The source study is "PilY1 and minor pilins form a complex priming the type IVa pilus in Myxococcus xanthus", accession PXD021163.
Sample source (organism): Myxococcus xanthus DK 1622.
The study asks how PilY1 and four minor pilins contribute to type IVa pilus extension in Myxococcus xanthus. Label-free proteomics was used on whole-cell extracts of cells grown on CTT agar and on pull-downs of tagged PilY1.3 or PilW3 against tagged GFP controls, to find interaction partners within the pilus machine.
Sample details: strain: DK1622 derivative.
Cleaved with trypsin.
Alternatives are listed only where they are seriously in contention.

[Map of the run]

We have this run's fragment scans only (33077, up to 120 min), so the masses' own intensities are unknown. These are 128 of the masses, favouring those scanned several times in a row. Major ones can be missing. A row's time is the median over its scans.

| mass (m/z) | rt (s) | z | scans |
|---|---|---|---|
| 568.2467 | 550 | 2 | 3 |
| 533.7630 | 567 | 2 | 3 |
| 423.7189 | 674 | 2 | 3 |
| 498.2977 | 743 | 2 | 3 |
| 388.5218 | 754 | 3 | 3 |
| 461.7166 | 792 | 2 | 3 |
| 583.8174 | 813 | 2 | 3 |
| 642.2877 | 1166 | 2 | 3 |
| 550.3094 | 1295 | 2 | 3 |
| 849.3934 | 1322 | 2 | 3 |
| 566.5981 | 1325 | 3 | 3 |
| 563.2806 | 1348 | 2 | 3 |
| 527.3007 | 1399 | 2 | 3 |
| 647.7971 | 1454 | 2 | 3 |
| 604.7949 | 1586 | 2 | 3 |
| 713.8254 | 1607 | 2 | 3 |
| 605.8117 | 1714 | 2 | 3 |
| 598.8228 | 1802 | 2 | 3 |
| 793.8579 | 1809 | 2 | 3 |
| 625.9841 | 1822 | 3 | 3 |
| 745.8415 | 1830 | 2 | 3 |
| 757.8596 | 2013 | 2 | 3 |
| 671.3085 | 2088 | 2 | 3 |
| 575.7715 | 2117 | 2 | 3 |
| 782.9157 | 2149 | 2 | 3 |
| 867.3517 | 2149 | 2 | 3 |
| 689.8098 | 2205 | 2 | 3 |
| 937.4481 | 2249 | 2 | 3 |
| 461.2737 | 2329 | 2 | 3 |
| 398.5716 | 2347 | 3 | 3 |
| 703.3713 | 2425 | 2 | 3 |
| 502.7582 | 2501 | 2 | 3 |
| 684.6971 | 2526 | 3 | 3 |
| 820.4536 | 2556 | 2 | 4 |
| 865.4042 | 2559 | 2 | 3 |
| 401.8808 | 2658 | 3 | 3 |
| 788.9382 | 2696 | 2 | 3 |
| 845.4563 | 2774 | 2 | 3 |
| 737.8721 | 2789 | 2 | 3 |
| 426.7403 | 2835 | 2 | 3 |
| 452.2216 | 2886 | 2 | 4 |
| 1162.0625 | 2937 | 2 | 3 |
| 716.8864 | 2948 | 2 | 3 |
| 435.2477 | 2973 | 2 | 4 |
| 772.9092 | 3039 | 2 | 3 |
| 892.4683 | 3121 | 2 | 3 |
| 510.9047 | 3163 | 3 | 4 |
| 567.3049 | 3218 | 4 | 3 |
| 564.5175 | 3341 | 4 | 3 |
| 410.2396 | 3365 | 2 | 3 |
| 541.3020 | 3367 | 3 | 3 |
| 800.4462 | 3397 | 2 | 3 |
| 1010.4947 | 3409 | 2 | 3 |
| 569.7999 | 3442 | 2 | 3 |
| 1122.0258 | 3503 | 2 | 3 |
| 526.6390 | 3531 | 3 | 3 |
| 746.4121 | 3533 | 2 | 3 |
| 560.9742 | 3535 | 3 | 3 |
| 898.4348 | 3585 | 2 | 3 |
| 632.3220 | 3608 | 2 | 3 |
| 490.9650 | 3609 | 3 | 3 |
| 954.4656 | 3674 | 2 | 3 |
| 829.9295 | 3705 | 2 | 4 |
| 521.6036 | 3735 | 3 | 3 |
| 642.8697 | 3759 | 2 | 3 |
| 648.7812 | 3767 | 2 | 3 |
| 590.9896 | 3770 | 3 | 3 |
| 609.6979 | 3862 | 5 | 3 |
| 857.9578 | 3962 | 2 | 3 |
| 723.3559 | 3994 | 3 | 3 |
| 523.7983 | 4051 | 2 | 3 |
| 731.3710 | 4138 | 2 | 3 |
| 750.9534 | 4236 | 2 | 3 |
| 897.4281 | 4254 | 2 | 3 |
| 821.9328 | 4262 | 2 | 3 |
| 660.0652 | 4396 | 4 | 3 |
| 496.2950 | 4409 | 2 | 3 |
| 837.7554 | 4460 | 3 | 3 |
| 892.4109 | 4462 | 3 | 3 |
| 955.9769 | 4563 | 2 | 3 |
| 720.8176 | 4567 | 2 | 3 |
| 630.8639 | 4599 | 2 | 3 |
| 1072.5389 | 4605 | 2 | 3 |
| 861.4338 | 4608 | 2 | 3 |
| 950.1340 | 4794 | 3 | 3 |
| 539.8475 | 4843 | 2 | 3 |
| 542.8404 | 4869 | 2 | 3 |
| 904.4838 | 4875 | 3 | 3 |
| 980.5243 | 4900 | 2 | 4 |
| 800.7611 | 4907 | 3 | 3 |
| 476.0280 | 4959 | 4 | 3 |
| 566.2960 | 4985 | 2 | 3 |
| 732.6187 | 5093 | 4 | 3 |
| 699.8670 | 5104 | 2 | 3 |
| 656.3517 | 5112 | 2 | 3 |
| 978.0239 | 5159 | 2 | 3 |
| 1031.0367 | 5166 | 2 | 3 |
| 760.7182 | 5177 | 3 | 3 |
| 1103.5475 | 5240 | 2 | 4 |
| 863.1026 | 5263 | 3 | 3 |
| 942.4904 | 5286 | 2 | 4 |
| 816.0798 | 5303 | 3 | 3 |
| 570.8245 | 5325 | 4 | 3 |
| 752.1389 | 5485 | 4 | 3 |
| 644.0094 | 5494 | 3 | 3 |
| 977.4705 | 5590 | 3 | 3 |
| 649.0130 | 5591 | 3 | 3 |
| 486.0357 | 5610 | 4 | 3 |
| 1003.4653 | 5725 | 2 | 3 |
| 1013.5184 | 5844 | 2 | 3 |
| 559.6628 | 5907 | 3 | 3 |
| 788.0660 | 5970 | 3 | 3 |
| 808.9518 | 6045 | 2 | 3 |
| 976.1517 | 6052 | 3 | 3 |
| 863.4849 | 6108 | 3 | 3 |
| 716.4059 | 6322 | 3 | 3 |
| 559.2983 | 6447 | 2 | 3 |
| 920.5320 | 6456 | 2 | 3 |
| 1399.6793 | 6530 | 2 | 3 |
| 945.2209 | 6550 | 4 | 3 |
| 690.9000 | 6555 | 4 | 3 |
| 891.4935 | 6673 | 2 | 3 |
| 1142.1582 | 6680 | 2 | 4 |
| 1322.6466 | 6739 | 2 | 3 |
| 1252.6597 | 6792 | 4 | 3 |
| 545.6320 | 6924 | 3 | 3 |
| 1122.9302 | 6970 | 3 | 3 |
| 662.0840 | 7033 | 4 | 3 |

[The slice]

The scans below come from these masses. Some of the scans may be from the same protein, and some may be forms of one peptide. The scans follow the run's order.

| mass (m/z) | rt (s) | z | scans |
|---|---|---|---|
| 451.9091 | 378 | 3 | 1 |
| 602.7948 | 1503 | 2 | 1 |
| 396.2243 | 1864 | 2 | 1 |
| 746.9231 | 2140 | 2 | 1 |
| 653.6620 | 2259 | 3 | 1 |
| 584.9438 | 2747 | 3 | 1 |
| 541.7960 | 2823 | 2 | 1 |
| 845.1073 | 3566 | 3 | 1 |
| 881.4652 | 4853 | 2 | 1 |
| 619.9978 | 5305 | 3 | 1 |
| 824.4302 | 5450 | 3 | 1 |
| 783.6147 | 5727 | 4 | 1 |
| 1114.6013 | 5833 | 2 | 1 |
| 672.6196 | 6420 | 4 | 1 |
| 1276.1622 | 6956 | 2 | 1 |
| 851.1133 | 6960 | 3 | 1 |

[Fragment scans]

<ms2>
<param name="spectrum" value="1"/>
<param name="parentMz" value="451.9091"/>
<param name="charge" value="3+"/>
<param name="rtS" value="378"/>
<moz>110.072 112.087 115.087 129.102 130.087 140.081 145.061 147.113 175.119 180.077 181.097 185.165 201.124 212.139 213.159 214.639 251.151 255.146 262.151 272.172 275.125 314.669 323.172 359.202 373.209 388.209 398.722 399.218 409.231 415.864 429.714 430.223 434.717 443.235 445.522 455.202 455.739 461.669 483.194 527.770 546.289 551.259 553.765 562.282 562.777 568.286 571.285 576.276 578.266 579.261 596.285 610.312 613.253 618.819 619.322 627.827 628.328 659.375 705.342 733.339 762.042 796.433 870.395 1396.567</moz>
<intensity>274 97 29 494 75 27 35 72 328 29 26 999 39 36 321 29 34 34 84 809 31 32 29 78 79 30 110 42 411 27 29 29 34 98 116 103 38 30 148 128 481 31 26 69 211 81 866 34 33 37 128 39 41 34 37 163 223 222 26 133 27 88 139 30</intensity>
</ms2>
Peak identities: 175.119 [y1] | 272.172 [y2] | 409.231 [y3] | 546.289 [y4] | 659.375 [y5] | 796.433 [y6] | 398.722 [y6++] | 455.739 [y7++] | 527.770 [y9++] | 571.285 [y10++] | 627.827 [y11++] | 213.159 [b2] | 255.146 [y2-NH3] | 562.282 [y10-H2O++] | 618.819 [y11-H2O++] | 185.165 [a2] | 145.061 [internal SG] | 201.124 [internal LS] | 251.151 [internal HL] | 275.125 [internal HH] | 388.209 [internal HLH] | 110.072 [imm. H] | 112.087 [imm. R-NH3] | 619.322 [y11-H2O++ isotope] | 628.328 [y11++ isotope]
Candidates, best first:
1. VLSGSNHLHHPR, near certain, 99%

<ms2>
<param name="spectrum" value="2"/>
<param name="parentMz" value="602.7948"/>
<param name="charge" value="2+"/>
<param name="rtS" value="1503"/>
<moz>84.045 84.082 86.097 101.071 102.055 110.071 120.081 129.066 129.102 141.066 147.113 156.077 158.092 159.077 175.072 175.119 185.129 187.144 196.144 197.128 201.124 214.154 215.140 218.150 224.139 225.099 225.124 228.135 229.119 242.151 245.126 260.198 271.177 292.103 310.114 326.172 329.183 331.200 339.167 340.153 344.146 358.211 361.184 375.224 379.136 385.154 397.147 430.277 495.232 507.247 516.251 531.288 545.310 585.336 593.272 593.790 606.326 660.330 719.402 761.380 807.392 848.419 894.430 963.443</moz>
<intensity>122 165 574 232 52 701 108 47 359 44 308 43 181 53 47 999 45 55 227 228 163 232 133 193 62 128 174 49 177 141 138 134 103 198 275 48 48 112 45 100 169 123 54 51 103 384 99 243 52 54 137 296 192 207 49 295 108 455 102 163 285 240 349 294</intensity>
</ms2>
Peak identities: 175.119 [y1] | 361.184 [y3] | 531.288 [y5] | 660.330 [y6] | 761.380 [y7] | 848.419 [y8] | 963.443 [y9] | 242.151 [b2] | 158.092 [y1-NH3] | 224.139 [b2-H2O] | 225.124 [b2-NH3] | 339.167 [b3-H2O] | 340.153 [b3-NH3] | 101.071 [a1] | 214.154 [a2] | 329.183 [a3] | 593.790 [parent-H2O++] | 84.045 [imm. E-H2O] | 86.097 [imm. L/I] | 102.055 [imm. E]
Candidates, best first:
1. QLDSTEGLADR, near certain, 99%

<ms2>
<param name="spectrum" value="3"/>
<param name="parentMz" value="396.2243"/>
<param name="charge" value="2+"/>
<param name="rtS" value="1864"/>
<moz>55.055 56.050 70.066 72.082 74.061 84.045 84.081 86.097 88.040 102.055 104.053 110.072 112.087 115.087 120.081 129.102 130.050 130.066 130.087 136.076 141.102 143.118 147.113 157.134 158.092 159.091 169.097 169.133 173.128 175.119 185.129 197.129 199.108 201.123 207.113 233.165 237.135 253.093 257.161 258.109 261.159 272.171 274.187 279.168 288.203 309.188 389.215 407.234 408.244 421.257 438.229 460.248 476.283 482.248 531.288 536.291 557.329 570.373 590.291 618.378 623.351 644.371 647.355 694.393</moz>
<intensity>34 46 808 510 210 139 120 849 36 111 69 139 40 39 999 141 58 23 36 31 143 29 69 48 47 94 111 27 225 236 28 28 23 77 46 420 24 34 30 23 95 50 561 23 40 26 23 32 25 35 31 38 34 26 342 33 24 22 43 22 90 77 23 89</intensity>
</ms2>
Peak identities: 175.119 [y1] | 274.187 [y2] | 389.215 [y3] | 460.248 [y4] | 531.288 [y5] | 644.371 [y6] | 261.159 [b2] | 158.092 [y1-NH3] | 257.161 [y2-NH3] | 233.165 [a2] | 157.134 [internal LA-CO] | 185.129 [internal LA] | 258.109 [internal AAD] | 72.082 [imm. V] | 86.097 [imm. L/I] | 88.040 [imm. D] | 112.087 [imm. R-NH3] | 120.081 [imm. F]
Candidates, best first:
1. FLAADVR, near certain, 99%

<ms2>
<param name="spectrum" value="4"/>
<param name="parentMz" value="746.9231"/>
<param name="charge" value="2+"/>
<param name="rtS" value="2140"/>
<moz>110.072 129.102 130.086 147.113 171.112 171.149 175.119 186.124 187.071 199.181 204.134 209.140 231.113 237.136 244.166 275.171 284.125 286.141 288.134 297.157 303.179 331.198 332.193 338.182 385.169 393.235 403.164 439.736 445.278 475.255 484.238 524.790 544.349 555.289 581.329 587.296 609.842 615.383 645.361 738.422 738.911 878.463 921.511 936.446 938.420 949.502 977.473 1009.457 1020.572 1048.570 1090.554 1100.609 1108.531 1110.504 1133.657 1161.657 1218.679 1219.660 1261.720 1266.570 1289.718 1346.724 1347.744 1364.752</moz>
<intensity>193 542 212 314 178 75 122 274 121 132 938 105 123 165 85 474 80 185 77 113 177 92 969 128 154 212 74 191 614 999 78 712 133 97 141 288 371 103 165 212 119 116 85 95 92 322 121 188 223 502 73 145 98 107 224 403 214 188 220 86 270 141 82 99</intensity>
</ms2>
Peak identities: 147.113 [y1] | 204.134 [y2] | 275.171 [y3] | 332.193 [y4] | 445.278 [y5] | 544.349 [y6] | 615.383 [y7] | 1100.609 [y12] | 237.136 [b2] | 393.235 [b3] | 878.463 [b8] | 439.736 [b8++] | 949.502 [b9] | 475.255 [b9++] | 1048.570 [b10] | 524.790 [b10++] | 1161.657 [b11] | 581.329 [b11++] | 1218.679 [b12] | 609.842 [b12++] | 1289.718 [b13] | 645.361 [b13++] | 1346.724 [b14] | 129.102 [y1-H2O] | 130.086 [y1-NH3] | 186.124 [y2-H2O] | 209.140 [a2] | 921.511 [a9] | 1020.572 [a10] | 1133.657 [a11] | 1261.720 [a13] | 171.112 [internal VA] | 110.072 [imm. H]
Candidates, best first:
1. HVRPGMTVAVLGAGK, near certain, 99%

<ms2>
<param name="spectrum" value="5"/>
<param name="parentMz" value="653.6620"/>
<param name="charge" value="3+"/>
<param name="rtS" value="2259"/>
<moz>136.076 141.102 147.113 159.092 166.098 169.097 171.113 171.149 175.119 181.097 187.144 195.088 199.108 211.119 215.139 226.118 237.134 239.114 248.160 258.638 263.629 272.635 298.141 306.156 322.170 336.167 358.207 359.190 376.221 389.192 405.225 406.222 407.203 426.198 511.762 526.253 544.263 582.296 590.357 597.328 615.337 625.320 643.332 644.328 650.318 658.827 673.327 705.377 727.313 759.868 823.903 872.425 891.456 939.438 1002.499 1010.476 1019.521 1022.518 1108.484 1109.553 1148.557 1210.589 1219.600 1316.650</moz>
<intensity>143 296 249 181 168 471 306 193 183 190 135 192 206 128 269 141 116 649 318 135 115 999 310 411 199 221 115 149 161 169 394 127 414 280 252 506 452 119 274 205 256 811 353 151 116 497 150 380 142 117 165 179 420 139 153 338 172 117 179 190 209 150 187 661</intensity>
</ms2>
Peak identities: 147.113 [y1] | 248.160 [y2] | 376.221 [y3] | 590.357 [y5] | 705.377 [y6] | 891.456 [y7] | 1019.521 [y8] | 1148.557 [y9] | 1219.600 [y10] | 1316.650 [y11] | 658.827 [y11++] | 239.114 [b2] | 336.167 [b3] | 407.203 [b4] | 544.263 [b5] | 272.635 [b5++] | 643.332 [b6] | 322.170 [b6++] | 358.207 [y3-H2O] | 359.190 [y3-NH3] | 1002.499 [y8-NH3] | 650.318 [y11-NH3++] | 389.192 [b4-H2O] | 526.253 [b5-H2O] | 263.629 [b5-H2O++] | 625.320 [b6-H2O] | 211.119 [a2] | 615.337 [a6] | 141.102 [internal PA-CO] | 169.097 [internal PA] | 171.113 [internal TP-CO] | 181.097 [internal TP-H2O] | 187.144 [internal TL-CO] | 199.108 [internal TP] | 215.139 [internal TL] | 237.134 [internal HV] | 298.141 [internal PAE] | 306.156 [internal PAH] | 405.225 [internal PAHV] | 426.198 [internal PAEQ] | 159.092 [imm. W]
Candidates, best first:
1. HTPAHVPAEQWDTLQTK, near certain, 99%

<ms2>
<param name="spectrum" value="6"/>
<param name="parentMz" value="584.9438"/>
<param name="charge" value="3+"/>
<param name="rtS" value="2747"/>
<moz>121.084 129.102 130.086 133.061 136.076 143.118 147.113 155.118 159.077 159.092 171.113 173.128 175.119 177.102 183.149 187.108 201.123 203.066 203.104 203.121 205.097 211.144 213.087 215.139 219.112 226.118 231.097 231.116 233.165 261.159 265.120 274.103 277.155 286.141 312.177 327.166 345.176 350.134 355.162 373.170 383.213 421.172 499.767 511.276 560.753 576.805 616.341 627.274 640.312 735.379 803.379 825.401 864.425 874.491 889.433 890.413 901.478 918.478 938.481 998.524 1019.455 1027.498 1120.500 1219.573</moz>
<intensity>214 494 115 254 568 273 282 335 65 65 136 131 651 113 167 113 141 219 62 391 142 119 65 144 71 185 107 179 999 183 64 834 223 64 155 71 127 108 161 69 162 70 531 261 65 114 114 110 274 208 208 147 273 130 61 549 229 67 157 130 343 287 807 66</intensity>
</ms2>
Peak identities: 175.119 [y1] | 312.177 [y2] | 383.213 [y3] | 511.276 [y4] | 640.312 [y5] | 803.379 [y6] | 890.413 [y7] | 1019.455 [y8] | 1120.500 [y9] | 560.753 [y9++] | 1219.573 [y10] | 261.159 [b2] | 233.165 [a2] | 274.103 [internal SDA] | 286.141 [internal DAV] | 350.134 [internal FSD] | 373.170 [internal SDAV] | 421.172 [internal YEQ] | 136.076 [imm. Y]
Candidates, best first:
1. LFSDAVTESYEQAHR, near certain, 99%

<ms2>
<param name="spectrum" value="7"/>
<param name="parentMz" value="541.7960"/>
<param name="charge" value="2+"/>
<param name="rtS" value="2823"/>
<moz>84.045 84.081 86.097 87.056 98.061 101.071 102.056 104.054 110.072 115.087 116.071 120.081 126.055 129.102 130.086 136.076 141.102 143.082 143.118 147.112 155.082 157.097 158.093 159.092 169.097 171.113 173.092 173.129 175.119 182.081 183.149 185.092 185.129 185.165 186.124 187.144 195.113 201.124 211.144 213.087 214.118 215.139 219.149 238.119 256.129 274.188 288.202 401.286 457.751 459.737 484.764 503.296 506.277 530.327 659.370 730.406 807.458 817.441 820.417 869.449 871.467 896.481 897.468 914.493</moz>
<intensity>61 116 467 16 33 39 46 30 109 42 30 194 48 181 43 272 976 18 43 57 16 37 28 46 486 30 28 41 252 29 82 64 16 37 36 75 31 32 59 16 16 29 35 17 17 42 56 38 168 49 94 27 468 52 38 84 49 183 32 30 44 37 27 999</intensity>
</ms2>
Peak identities: 175.119 [y1] | 288.202 [y2] | 401.286 [y3] | 530.327 [y4] | 659.370 [y5] | 730.406 [y6] | 817.441 [y7] | 914.493 [y8] | 457.751 [y8++] | 506.277 [y9++] | 169.097 [b2] | 158.093 [y1-NH3] | 896.481 [y8-H2O] | 897.468 [y8-NH3] | 141.102 [a2] | 157.097 [internal PS-CO] | 185.092 [internal PS] | 195.113 [internal PP] | 238.119 [internal PSA-H2O] | 256.129 [internal PSA] | 84.045 [imm. E-H2O] | 86.097 [imm. L/I] | 102.056 [imm. E]
Candidates, best first:
1. APPSAEELLR, near certain, 99%

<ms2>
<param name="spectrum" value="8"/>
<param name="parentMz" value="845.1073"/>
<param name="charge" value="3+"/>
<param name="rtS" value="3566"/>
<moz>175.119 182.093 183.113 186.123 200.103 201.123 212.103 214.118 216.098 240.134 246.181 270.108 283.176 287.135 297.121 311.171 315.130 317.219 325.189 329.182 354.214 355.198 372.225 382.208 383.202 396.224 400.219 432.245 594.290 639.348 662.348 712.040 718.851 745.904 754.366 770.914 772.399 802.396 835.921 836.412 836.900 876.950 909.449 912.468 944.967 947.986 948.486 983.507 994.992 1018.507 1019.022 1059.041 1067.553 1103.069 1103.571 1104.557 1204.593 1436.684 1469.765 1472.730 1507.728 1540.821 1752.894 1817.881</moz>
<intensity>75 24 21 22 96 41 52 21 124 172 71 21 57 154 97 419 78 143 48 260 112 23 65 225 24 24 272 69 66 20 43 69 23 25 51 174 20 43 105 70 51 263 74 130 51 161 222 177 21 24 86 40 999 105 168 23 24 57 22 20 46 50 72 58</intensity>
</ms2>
Peak identities: 246.181 [y2] | 317.219 [y3] | 432.245 [y4] | 662.348 [y6] | 1469.765 [y13] | 1540.821 [y14] | 770.914 [y14++] | 1752.894 [y16] | 876.950 [y16++] | 912.468 [y17++] | 947.986 [y18++] | 983.507 [y19++] | 1019.022 [y20++] | 1067.553 [y21++] | 1103.069 [y22++] | 201.123 [b2] | 329.182 [b3] | 400.219 [b4] | 639.348 [b7] | 1059.041 [y21-NH3++] | 183.113 [b2-H2O] | 311.171 [b3-H2O] | 382.208 [b4-H2O] | 372.225 [a4] | 200.103 [internal QA] | 214.118 [internal AAA] | 216.098 [internal SQ] | 240.134 [internal APA] | 287.135 [internal SQA] | 948.486 [y18++ isotope] | 1103.571 [y22++ isotope]
Candidates, best first:
1. LSQAPAAAAPDAPRPLSQEMVDAVK, near certain, 99%

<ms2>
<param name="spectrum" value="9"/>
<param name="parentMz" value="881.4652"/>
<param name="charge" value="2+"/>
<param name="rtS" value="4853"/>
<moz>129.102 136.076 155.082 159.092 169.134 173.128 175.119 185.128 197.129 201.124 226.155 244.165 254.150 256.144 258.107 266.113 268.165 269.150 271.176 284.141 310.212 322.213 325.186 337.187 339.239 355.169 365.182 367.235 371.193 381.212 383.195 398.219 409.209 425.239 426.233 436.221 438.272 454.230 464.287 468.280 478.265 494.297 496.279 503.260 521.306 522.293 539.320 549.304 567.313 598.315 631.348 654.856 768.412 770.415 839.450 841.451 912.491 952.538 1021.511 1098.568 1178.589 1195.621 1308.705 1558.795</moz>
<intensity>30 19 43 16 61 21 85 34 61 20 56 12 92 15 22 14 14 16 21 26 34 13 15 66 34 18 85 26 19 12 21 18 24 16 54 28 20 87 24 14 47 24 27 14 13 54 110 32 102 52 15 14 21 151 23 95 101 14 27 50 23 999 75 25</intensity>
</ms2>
Peak identities: 175.119 [y1] | 503.260 [y4] | 770.415 [y7] | 841.451 [y8] | 912.491 [y9] | 1098.568 [y10] | 1195.621 [y11] | 598.315 [y11++] | 1308.705 [y12] | 654.856 [y12++] | 258.107 [b3] | 454.230 [b5] | 567.313 [b6] | 1178.589 [y11-NH3] | 436.221 [b5-H2O] | 549.304 [b6-H2O] | 426.233 [a5] | 539.320 [a6] | 155.082 [internal GP] | 169.134 [internal PV-CO] | 197.129 [internal PV] | 254.150 [internal GPV] | 256.144 [internal PW-CO] | 268.165 [internal PAV] | 284.141 [internal PW] | 310.212 [internal PVL] | 367.235 [internal GPVL] | 383.195 [internal EGPV] | 159.092 [imm. W]
Candidates, best first:
1. AEGPVLPWAAPAVNVDR, near certain, 99%

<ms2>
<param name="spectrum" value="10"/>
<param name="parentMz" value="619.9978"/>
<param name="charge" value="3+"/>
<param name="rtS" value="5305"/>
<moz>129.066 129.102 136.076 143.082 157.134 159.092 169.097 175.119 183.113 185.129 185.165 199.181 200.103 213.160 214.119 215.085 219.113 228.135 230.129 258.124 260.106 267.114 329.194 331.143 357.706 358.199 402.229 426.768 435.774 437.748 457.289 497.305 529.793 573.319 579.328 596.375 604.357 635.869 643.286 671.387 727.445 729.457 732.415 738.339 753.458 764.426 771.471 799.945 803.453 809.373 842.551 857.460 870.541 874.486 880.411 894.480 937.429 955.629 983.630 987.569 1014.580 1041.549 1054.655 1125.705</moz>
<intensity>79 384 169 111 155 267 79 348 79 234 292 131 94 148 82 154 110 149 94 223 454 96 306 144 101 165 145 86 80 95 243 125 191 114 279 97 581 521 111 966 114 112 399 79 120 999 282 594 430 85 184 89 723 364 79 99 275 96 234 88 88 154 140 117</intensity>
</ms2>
Peak identities: 175.119 [y1] | 573.319 [y5] | 529.793 [y9++] | 579.328 [y10++] | 635.869 [y11++] | 671.387 [y12++] | 764.426 [y13++] | 799.945 [y14++] | 129.066 [b2] | 260.106 [b3] | 331.143 [b4] | 1041.549 [y9-NH3] | 159.092 [imm. W]
Candidates, best first:
1. AGMAWALVSLERPMAVR, near certain, 99%

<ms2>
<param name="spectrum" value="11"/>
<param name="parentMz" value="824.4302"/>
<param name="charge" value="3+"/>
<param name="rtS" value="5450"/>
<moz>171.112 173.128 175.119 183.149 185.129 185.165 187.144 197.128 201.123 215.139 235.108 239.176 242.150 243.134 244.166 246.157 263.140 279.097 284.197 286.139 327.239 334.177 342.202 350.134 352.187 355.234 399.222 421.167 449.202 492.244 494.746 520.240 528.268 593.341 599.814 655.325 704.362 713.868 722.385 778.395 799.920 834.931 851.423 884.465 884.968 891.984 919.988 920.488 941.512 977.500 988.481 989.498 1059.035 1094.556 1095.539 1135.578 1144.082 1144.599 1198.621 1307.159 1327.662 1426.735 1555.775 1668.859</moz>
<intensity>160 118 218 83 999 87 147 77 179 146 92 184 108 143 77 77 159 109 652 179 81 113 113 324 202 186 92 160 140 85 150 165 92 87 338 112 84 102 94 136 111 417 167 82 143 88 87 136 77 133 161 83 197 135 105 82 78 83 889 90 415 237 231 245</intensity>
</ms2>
Peak identities: 175.119 [y1] | 246.157 [y2] | 593.341 [y5] | 722.385 [y6] | 851.423 [y7] | 988.481 [y8] | 494.746 [y8++] | 1198.621 [y10] | 599.814 [y10++] | 1327.662 [y11] | 1426.735 [y12] | 713.868 [y12++] | 1555.775 [y13] | 778.395 [y13++] | 1668.859 [y14] | 834.931 [y14++] | 884.465 [y15++] | 919.988 [y16++] | 977.500 [y17++] | 1059.035 [y18++] | 1094.556 [y19++] | 1144.082 [y20++] | 185.129 [b2] | 284.197 [b3] | 355.234 [b4] | 704.362 [b7] | 655.325 [y11-H2O++] | 1135.578 [y20-NH3++] | 327.239 [a4] | 171.112 [internal VA] | 215.139 [internal LE-CO] | 235.108 [internal AY] | 243.134 [internal LE] | 279.097 [internal YD] | 286.139 [internal DAV] | 334.177 [internal VAY] | 342.202 [internal VLE] | 350.134 [internal AYD] | 399.222 [internal DAVL] | 449.202 [internal VAYD] | 884.968 [y15++ isotope] | 920.488 [y16++ isotope]
Candidates, best first:
1. ALVAYDAVLEVEPLHEEALYAR, near certain, 99%

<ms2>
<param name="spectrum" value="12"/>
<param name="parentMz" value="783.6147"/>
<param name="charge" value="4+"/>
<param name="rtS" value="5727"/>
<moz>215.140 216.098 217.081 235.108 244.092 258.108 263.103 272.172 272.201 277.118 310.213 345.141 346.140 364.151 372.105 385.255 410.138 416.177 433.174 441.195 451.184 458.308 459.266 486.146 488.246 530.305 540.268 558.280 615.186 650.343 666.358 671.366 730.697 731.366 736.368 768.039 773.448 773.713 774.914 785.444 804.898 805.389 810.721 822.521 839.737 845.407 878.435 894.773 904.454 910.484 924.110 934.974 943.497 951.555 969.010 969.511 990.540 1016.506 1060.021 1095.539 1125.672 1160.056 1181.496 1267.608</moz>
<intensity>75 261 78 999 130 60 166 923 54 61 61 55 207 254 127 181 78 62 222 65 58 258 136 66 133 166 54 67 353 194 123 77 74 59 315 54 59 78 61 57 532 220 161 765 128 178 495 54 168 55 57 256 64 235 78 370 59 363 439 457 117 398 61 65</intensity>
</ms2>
Peak identities: 458.308 [y4] | 943.497 [y8] | 650.343 [y11++] | 736.368 [y13++] | 804.898 [y14++] | 878.435 [y15++] | 934.974 [y16++] | 1016.506 [y17++] | 1060.021 [y18++] | 1095.539 [y19++] | 730.697 [y19+++] | 1160.056 [y20++] | 773.713 [y20+++] | 1267.608 [y22++] | 845.407 [y22+++] | 235.108 [b2] | 364.151 [b3] | 451.184 [b4] | 346.140 [b3-H2O] | 433.174 [b4-H2O] | 216.098 [internal SQ] | 217.081 [internal ES] | 244.092 [internal GDA] | 258.108 [internal QE] | 277.118 [internal FE] | 345.141 [internal SQE] | 416.177 [internal SQEA]
Candidates, best first:
1. SFESFSQEASYIFHGDAERPWSDVALR, near certain, 99%

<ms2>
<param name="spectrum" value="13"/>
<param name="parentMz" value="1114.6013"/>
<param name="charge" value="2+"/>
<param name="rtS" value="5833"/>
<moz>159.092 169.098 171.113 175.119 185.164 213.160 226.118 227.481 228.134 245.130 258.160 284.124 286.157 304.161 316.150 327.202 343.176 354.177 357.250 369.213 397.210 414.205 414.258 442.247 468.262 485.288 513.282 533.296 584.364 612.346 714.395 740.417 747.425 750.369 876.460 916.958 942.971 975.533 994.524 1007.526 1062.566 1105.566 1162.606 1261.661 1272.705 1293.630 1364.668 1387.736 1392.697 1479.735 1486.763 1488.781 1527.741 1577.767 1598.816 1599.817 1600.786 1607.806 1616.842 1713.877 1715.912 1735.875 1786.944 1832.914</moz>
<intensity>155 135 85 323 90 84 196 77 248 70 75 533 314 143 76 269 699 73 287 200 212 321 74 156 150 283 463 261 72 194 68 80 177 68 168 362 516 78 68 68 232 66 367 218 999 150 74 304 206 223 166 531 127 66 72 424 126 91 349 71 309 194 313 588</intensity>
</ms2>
Peak identities: 533.296 [y5] | 747.425 [y7] | 876.460 [y8] | 975.533 [y9] | 1062.566 [y10] | 1272.705 [y12] | 1387.736 [y13] | 1488.781 [y14] | 1616.842 [y15] | 1715.912 [y16] | 1786.944 [y17] | 286.157 [b2] | 343.176 [b3] | 442.247 [b4] | 513.282 [b5] | 612.346 [b6] | 740.417 [b7] | 1598.816 [y15-H2O] | 1599.817 [y15-NH3] | 1735.875 [b17-NH3] | 258.160 [a2] | 485.288 [a5] | 171.113 [internal VA] | 228.134 [internal VQ] | 316.150 [internal SVE] | 327.202 [internal GVAV] | 159.092 [imm. W]
Candidates, best first:
1. VWGVAVQTDPLSVETLGDTLK, very likely, 90%

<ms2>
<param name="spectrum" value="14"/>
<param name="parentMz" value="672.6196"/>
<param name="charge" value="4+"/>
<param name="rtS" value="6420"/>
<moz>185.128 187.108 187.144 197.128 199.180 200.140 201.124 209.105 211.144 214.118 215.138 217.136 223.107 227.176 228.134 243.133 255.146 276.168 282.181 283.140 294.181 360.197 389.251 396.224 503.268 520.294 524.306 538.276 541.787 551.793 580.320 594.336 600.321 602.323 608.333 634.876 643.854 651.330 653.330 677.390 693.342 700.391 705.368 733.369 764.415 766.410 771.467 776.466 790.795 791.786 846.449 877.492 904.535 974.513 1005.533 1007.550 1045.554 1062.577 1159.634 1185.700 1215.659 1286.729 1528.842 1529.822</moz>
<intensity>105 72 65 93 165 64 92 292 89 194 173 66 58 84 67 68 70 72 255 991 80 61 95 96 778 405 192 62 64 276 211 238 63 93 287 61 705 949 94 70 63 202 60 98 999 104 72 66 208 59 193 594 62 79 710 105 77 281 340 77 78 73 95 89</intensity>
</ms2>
Peak identities: 389.251 [y3] | 520.294 [y4] | 651.330 [y5] | 764.415 [y6] | 877.492 [y7] | 1062.577 [y9] | 1159.634 [y10] | 580.320 [y10++] | 209.105 [b2] | 693.342 [b6] | 1005.533 [b9] | 503.268 [b9++] | 551.793 [b10++] | 1215.659 [b11] | 608.333 [b11++] | 643.854 [b12++] | 700.391 [b13++] | 1528.842 [b14] | 1045.554 [y9-NH3] | 538.276 [b5-H2O] | 185.128 [internal AL] | 187.144 [internal TI-CO] | 197.128 [internal TI-H2O] | 199.180 [internal LL-CO] | 201.124 [internal TV] | 211.144 [internal PI] | 215.138 [internal TI] | 227.176 [internal LL] | 243.133 [internal LE] | 282.181 [internal PIA] | 283.140 [internal PGQ] | 396.224 [internal PGQL] | 524.306 [internal PIALE]
Candidates, best first:
1. AHFTVHALQPIALEPGQLLMMTIR, near certain, 99%

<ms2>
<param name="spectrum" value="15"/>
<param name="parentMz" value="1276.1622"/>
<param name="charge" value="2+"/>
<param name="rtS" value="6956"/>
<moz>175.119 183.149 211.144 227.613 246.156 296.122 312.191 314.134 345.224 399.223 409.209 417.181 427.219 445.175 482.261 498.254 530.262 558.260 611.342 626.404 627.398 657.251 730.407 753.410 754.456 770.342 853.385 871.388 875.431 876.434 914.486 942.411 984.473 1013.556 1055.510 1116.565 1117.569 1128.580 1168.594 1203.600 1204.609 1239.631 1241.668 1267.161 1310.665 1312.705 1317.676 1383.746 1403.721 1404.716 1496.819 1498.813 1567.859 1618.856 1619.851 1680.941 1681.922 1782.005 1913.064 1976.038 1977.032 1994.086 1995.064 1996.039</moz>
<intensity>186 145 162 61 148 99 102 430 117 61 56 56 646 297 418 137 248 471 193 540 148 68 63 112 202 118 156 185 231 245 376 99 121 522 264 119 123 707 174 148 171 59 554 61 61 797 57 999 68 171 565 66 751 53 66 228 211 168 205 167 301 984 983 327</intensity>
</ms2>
Peak identities: 175.119 [y1] | 246.156 [y2] | 345.224 [y3] | 626.404 [y6] | 754.456 [y8] | 914.486 [y9] | 1013.556 [y10] | 1128.580 [y11] | 1241.668 [y12] | 1312.705 [y13] | 1383.746 [y14] | 1496.819 [y15] | 1567.859 [y16] | 1680.941 [y17] | 1782.005 [y18] | 1994.086 [y20] | 211.144 [b2] | 312.191 [b3] | 427.219 [b4] | 558.260 [b5] | 770.342 [b7] | 871.388 [b8] | 984.473 [b9] | 1055.510 [b10] | 1168.594 [b11] | 1239.631 [b12] | 1310.665 [b13] | 1977.032 [y20-NH3] | 409.209 [b4-H2O] | 853.385 [b8-H2O] | 1619.851 [b16-H2O] | 183.149 [a2] | 399.223 [a4] | 530.262 [a5] | 1267.161 [parent-H2O++] | 296.122 [internal PTD-H2O] | 314.134 [internal PTD] | 445.175 [internal PTDM] | 498.254 [internal PDTLA] | 611.342 [internal PDTLAL] | 657.251 [internal PTDMPD]
Candidates, best first:
1. LPTDMPDTLALAALDVC(+57.02)GAPALVAR, near certain, 99%
Probable second peptide in the scan: FDIGAAPIM(+15.99)TLSLSGALPIEEMTR (2+, m/z 1275.15): 875.431 [y7] | 1116.565 [y10] | 1203.600 [y11] | 1403.721 [y13]

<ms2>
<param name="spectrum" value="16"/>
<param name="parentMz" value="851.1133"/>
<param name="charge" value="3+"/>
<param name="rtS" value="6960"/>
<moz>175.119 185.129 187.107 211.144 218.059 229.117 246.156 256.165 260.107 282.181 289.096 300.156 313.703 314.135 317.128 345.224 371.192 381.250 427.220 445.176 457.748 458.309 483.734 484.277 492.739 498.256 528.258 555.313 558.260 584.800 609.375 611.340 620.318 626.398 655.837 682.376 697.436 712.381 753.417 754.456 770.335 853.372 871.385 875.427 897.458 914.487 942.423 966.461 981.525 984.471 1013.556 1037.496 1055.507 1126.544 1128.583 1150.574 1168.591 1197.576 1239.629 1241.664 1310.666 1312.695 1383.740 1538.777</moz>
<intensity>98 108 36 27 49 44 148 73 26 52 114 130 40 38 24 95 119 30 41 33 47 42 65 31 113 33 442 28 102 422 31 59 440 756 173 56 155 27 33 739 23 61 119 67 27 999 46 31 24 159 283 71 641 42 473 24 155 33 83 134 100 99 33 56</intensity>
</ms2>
Same neutral mass as scan 15, in a different charge state and at about the same time. Recurring here: that scan's y6, y8, y9, y10, y11, y12, y13 and y14.
Peak identities: 175.119 [y1] | 246.156 [y2] | 345.224 [y3] | 458.309 [y4] | 626.398 [y6] | 313.703 [y6++] | 697.436 [y7] | 754.456 [y8] | 914.487 [y9] | 457.748 [y9++] | 1013.556 [y10] | 1128.583 [y11] | 1241.664 [y12] | 1312.695 [y13] | 1383.740 [y14] | 211.144 [b2] | 427.220 [b4] | 558.260 [b5] | 770.335 [b7] | 871.385 [b8] | 984.471 [b9] | 1055.507 [b10] | 1168.591 [b11] | 1239.629 [b12] | 1310.666 [b13] | 1538.777 [b15] | 609.375 [y6-NH3] | 897.458 [y9-NH3] | 853.372 [b8-H2O] | 966.461 [b9-H2O] | 1037.496 [b10-H2O] | 1150.574 [b11-H2O] | 185.129 [internal LA] | 218.059 [internal C(+57.02)G] | 229.117 [internal LD] | 256.165 [internal ALA] | 260.107 [internal VC(+57.02)] | 282.181 [internal PAL] | 289.096 [internal C(+57.02)GA] | 300.156 [internal ALD] | 314.135 [internal PTD] | 317.128 [internal VC(+57.02)G] | 371.192 [internal AALD] | 381.250 [internal PALV] | 445.176 [internal PTDM] | 498.256 [internal PDTLA] | 611.340 [internal PDTLAL]
Candidates, best first:
1. LPTDMPDTLALAALDVC(+57.02)GAPALVAR, very likely, 95%

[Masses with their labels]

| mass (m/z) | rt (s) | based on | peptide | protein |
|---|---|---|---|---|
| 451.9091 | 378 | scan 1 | VLSGSNHLHHPR | Decarboxylase, group II (Q1CXH3) |
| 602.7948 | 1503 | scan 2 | QLDSTEGLADR | TPR domain protein (Q1CZW2) |
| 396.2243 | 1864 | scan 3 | FLAADVR | Asparagine synthetase domain-containing protein (Q1D532) |
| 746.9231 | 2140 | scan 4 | HVRPGMTVAVLGAGK | L-erythro-3,5-diaminohexanoate dehydrogenase N-terminal domain-containing protein (Q1D459) |
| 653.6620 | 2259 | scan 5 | HTPAHVPAEQWDTLQTK | Decarboxylase, group II (Q1CXH3) |
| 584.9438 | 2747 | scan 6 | LFSDAVTESYEQAHR | Decarboxylase, group II (Q1CXH3) |
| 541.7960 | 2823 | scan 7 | APPSAEELLR | TPR domain protein (Q1CZW2) |
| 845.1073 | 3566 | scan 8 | LSQAPAAAAPDAPRPLSQEMVDAVK | TPR domain protein (Q1CZW2) |
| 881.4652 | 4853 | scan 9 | AEGPVLPWAAPAVNVDR | Decarboxylase, group II (Q1CXH3) |
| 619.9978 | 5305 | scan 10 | AGMAWALVSLERPMAVR | TPR domain protein (Q1CZW2) |
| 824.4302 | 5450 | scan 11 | ALVAYDAVLEVEPLHEEALYAR | TPR domain protein (Q1CZW2) |
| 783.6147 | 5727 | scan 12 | SFESFSQEASYIFHGDAERPWSDVALR | Decarboxylase, group II (Q1CXH3) |
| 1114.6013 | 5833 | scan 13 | VWGVAVQTDPLSVETLGDTLK | TPR domain protein (Q1CZW2) |
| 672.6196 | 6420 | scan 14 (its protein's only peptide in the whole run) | AHFTVHALQPIALEPGQLLMMTIR | Oxidoreductase alpha (Molybdopterin) subunit (A0AAE6G1T4) (rests on one peptide) |
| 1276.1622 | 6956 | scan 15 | LPTDMPDTLALAALDVC(+57.02)GAPALVAR | L-erythro-3,5-diaminohexanoate dehydrogenase N-terminal domain-containing protein (Q1D459) |
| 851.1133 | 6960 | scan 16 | LPTDMPDTLALAALDVC(+57.02)GAPALVAR | L-erythro-3,5-diaminohexanoate dehydrogenase N-terminal domain-containing protein (Q1D459) |

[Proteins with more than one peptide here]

- Scans 1, 5, 6, 9 and 12: 5 peptides of Decarboxylase, group II (MXAN_6783, Q1CXH3). These scans cover residues 38-54, 74-85, 323-349, 373-387 and 413-429 of its 480 residues.
- Scans 2, 7, 8, 10, 11 and 13: 6 peptides of TPR domain protein (MXAN_5924, Q1CZW2). These scans cover residues 72-92, 211-232, 301-325 and 375-412 of its 446 residues.
- Scans 4, 15 and 16: 2 peptides of L-erythro-3,5-diaminohexanoate dehydrogenase N-terminal domain-containing protein (MXAN_4391, Q1D459). These scans cover residues 155-194 of its 343 residues.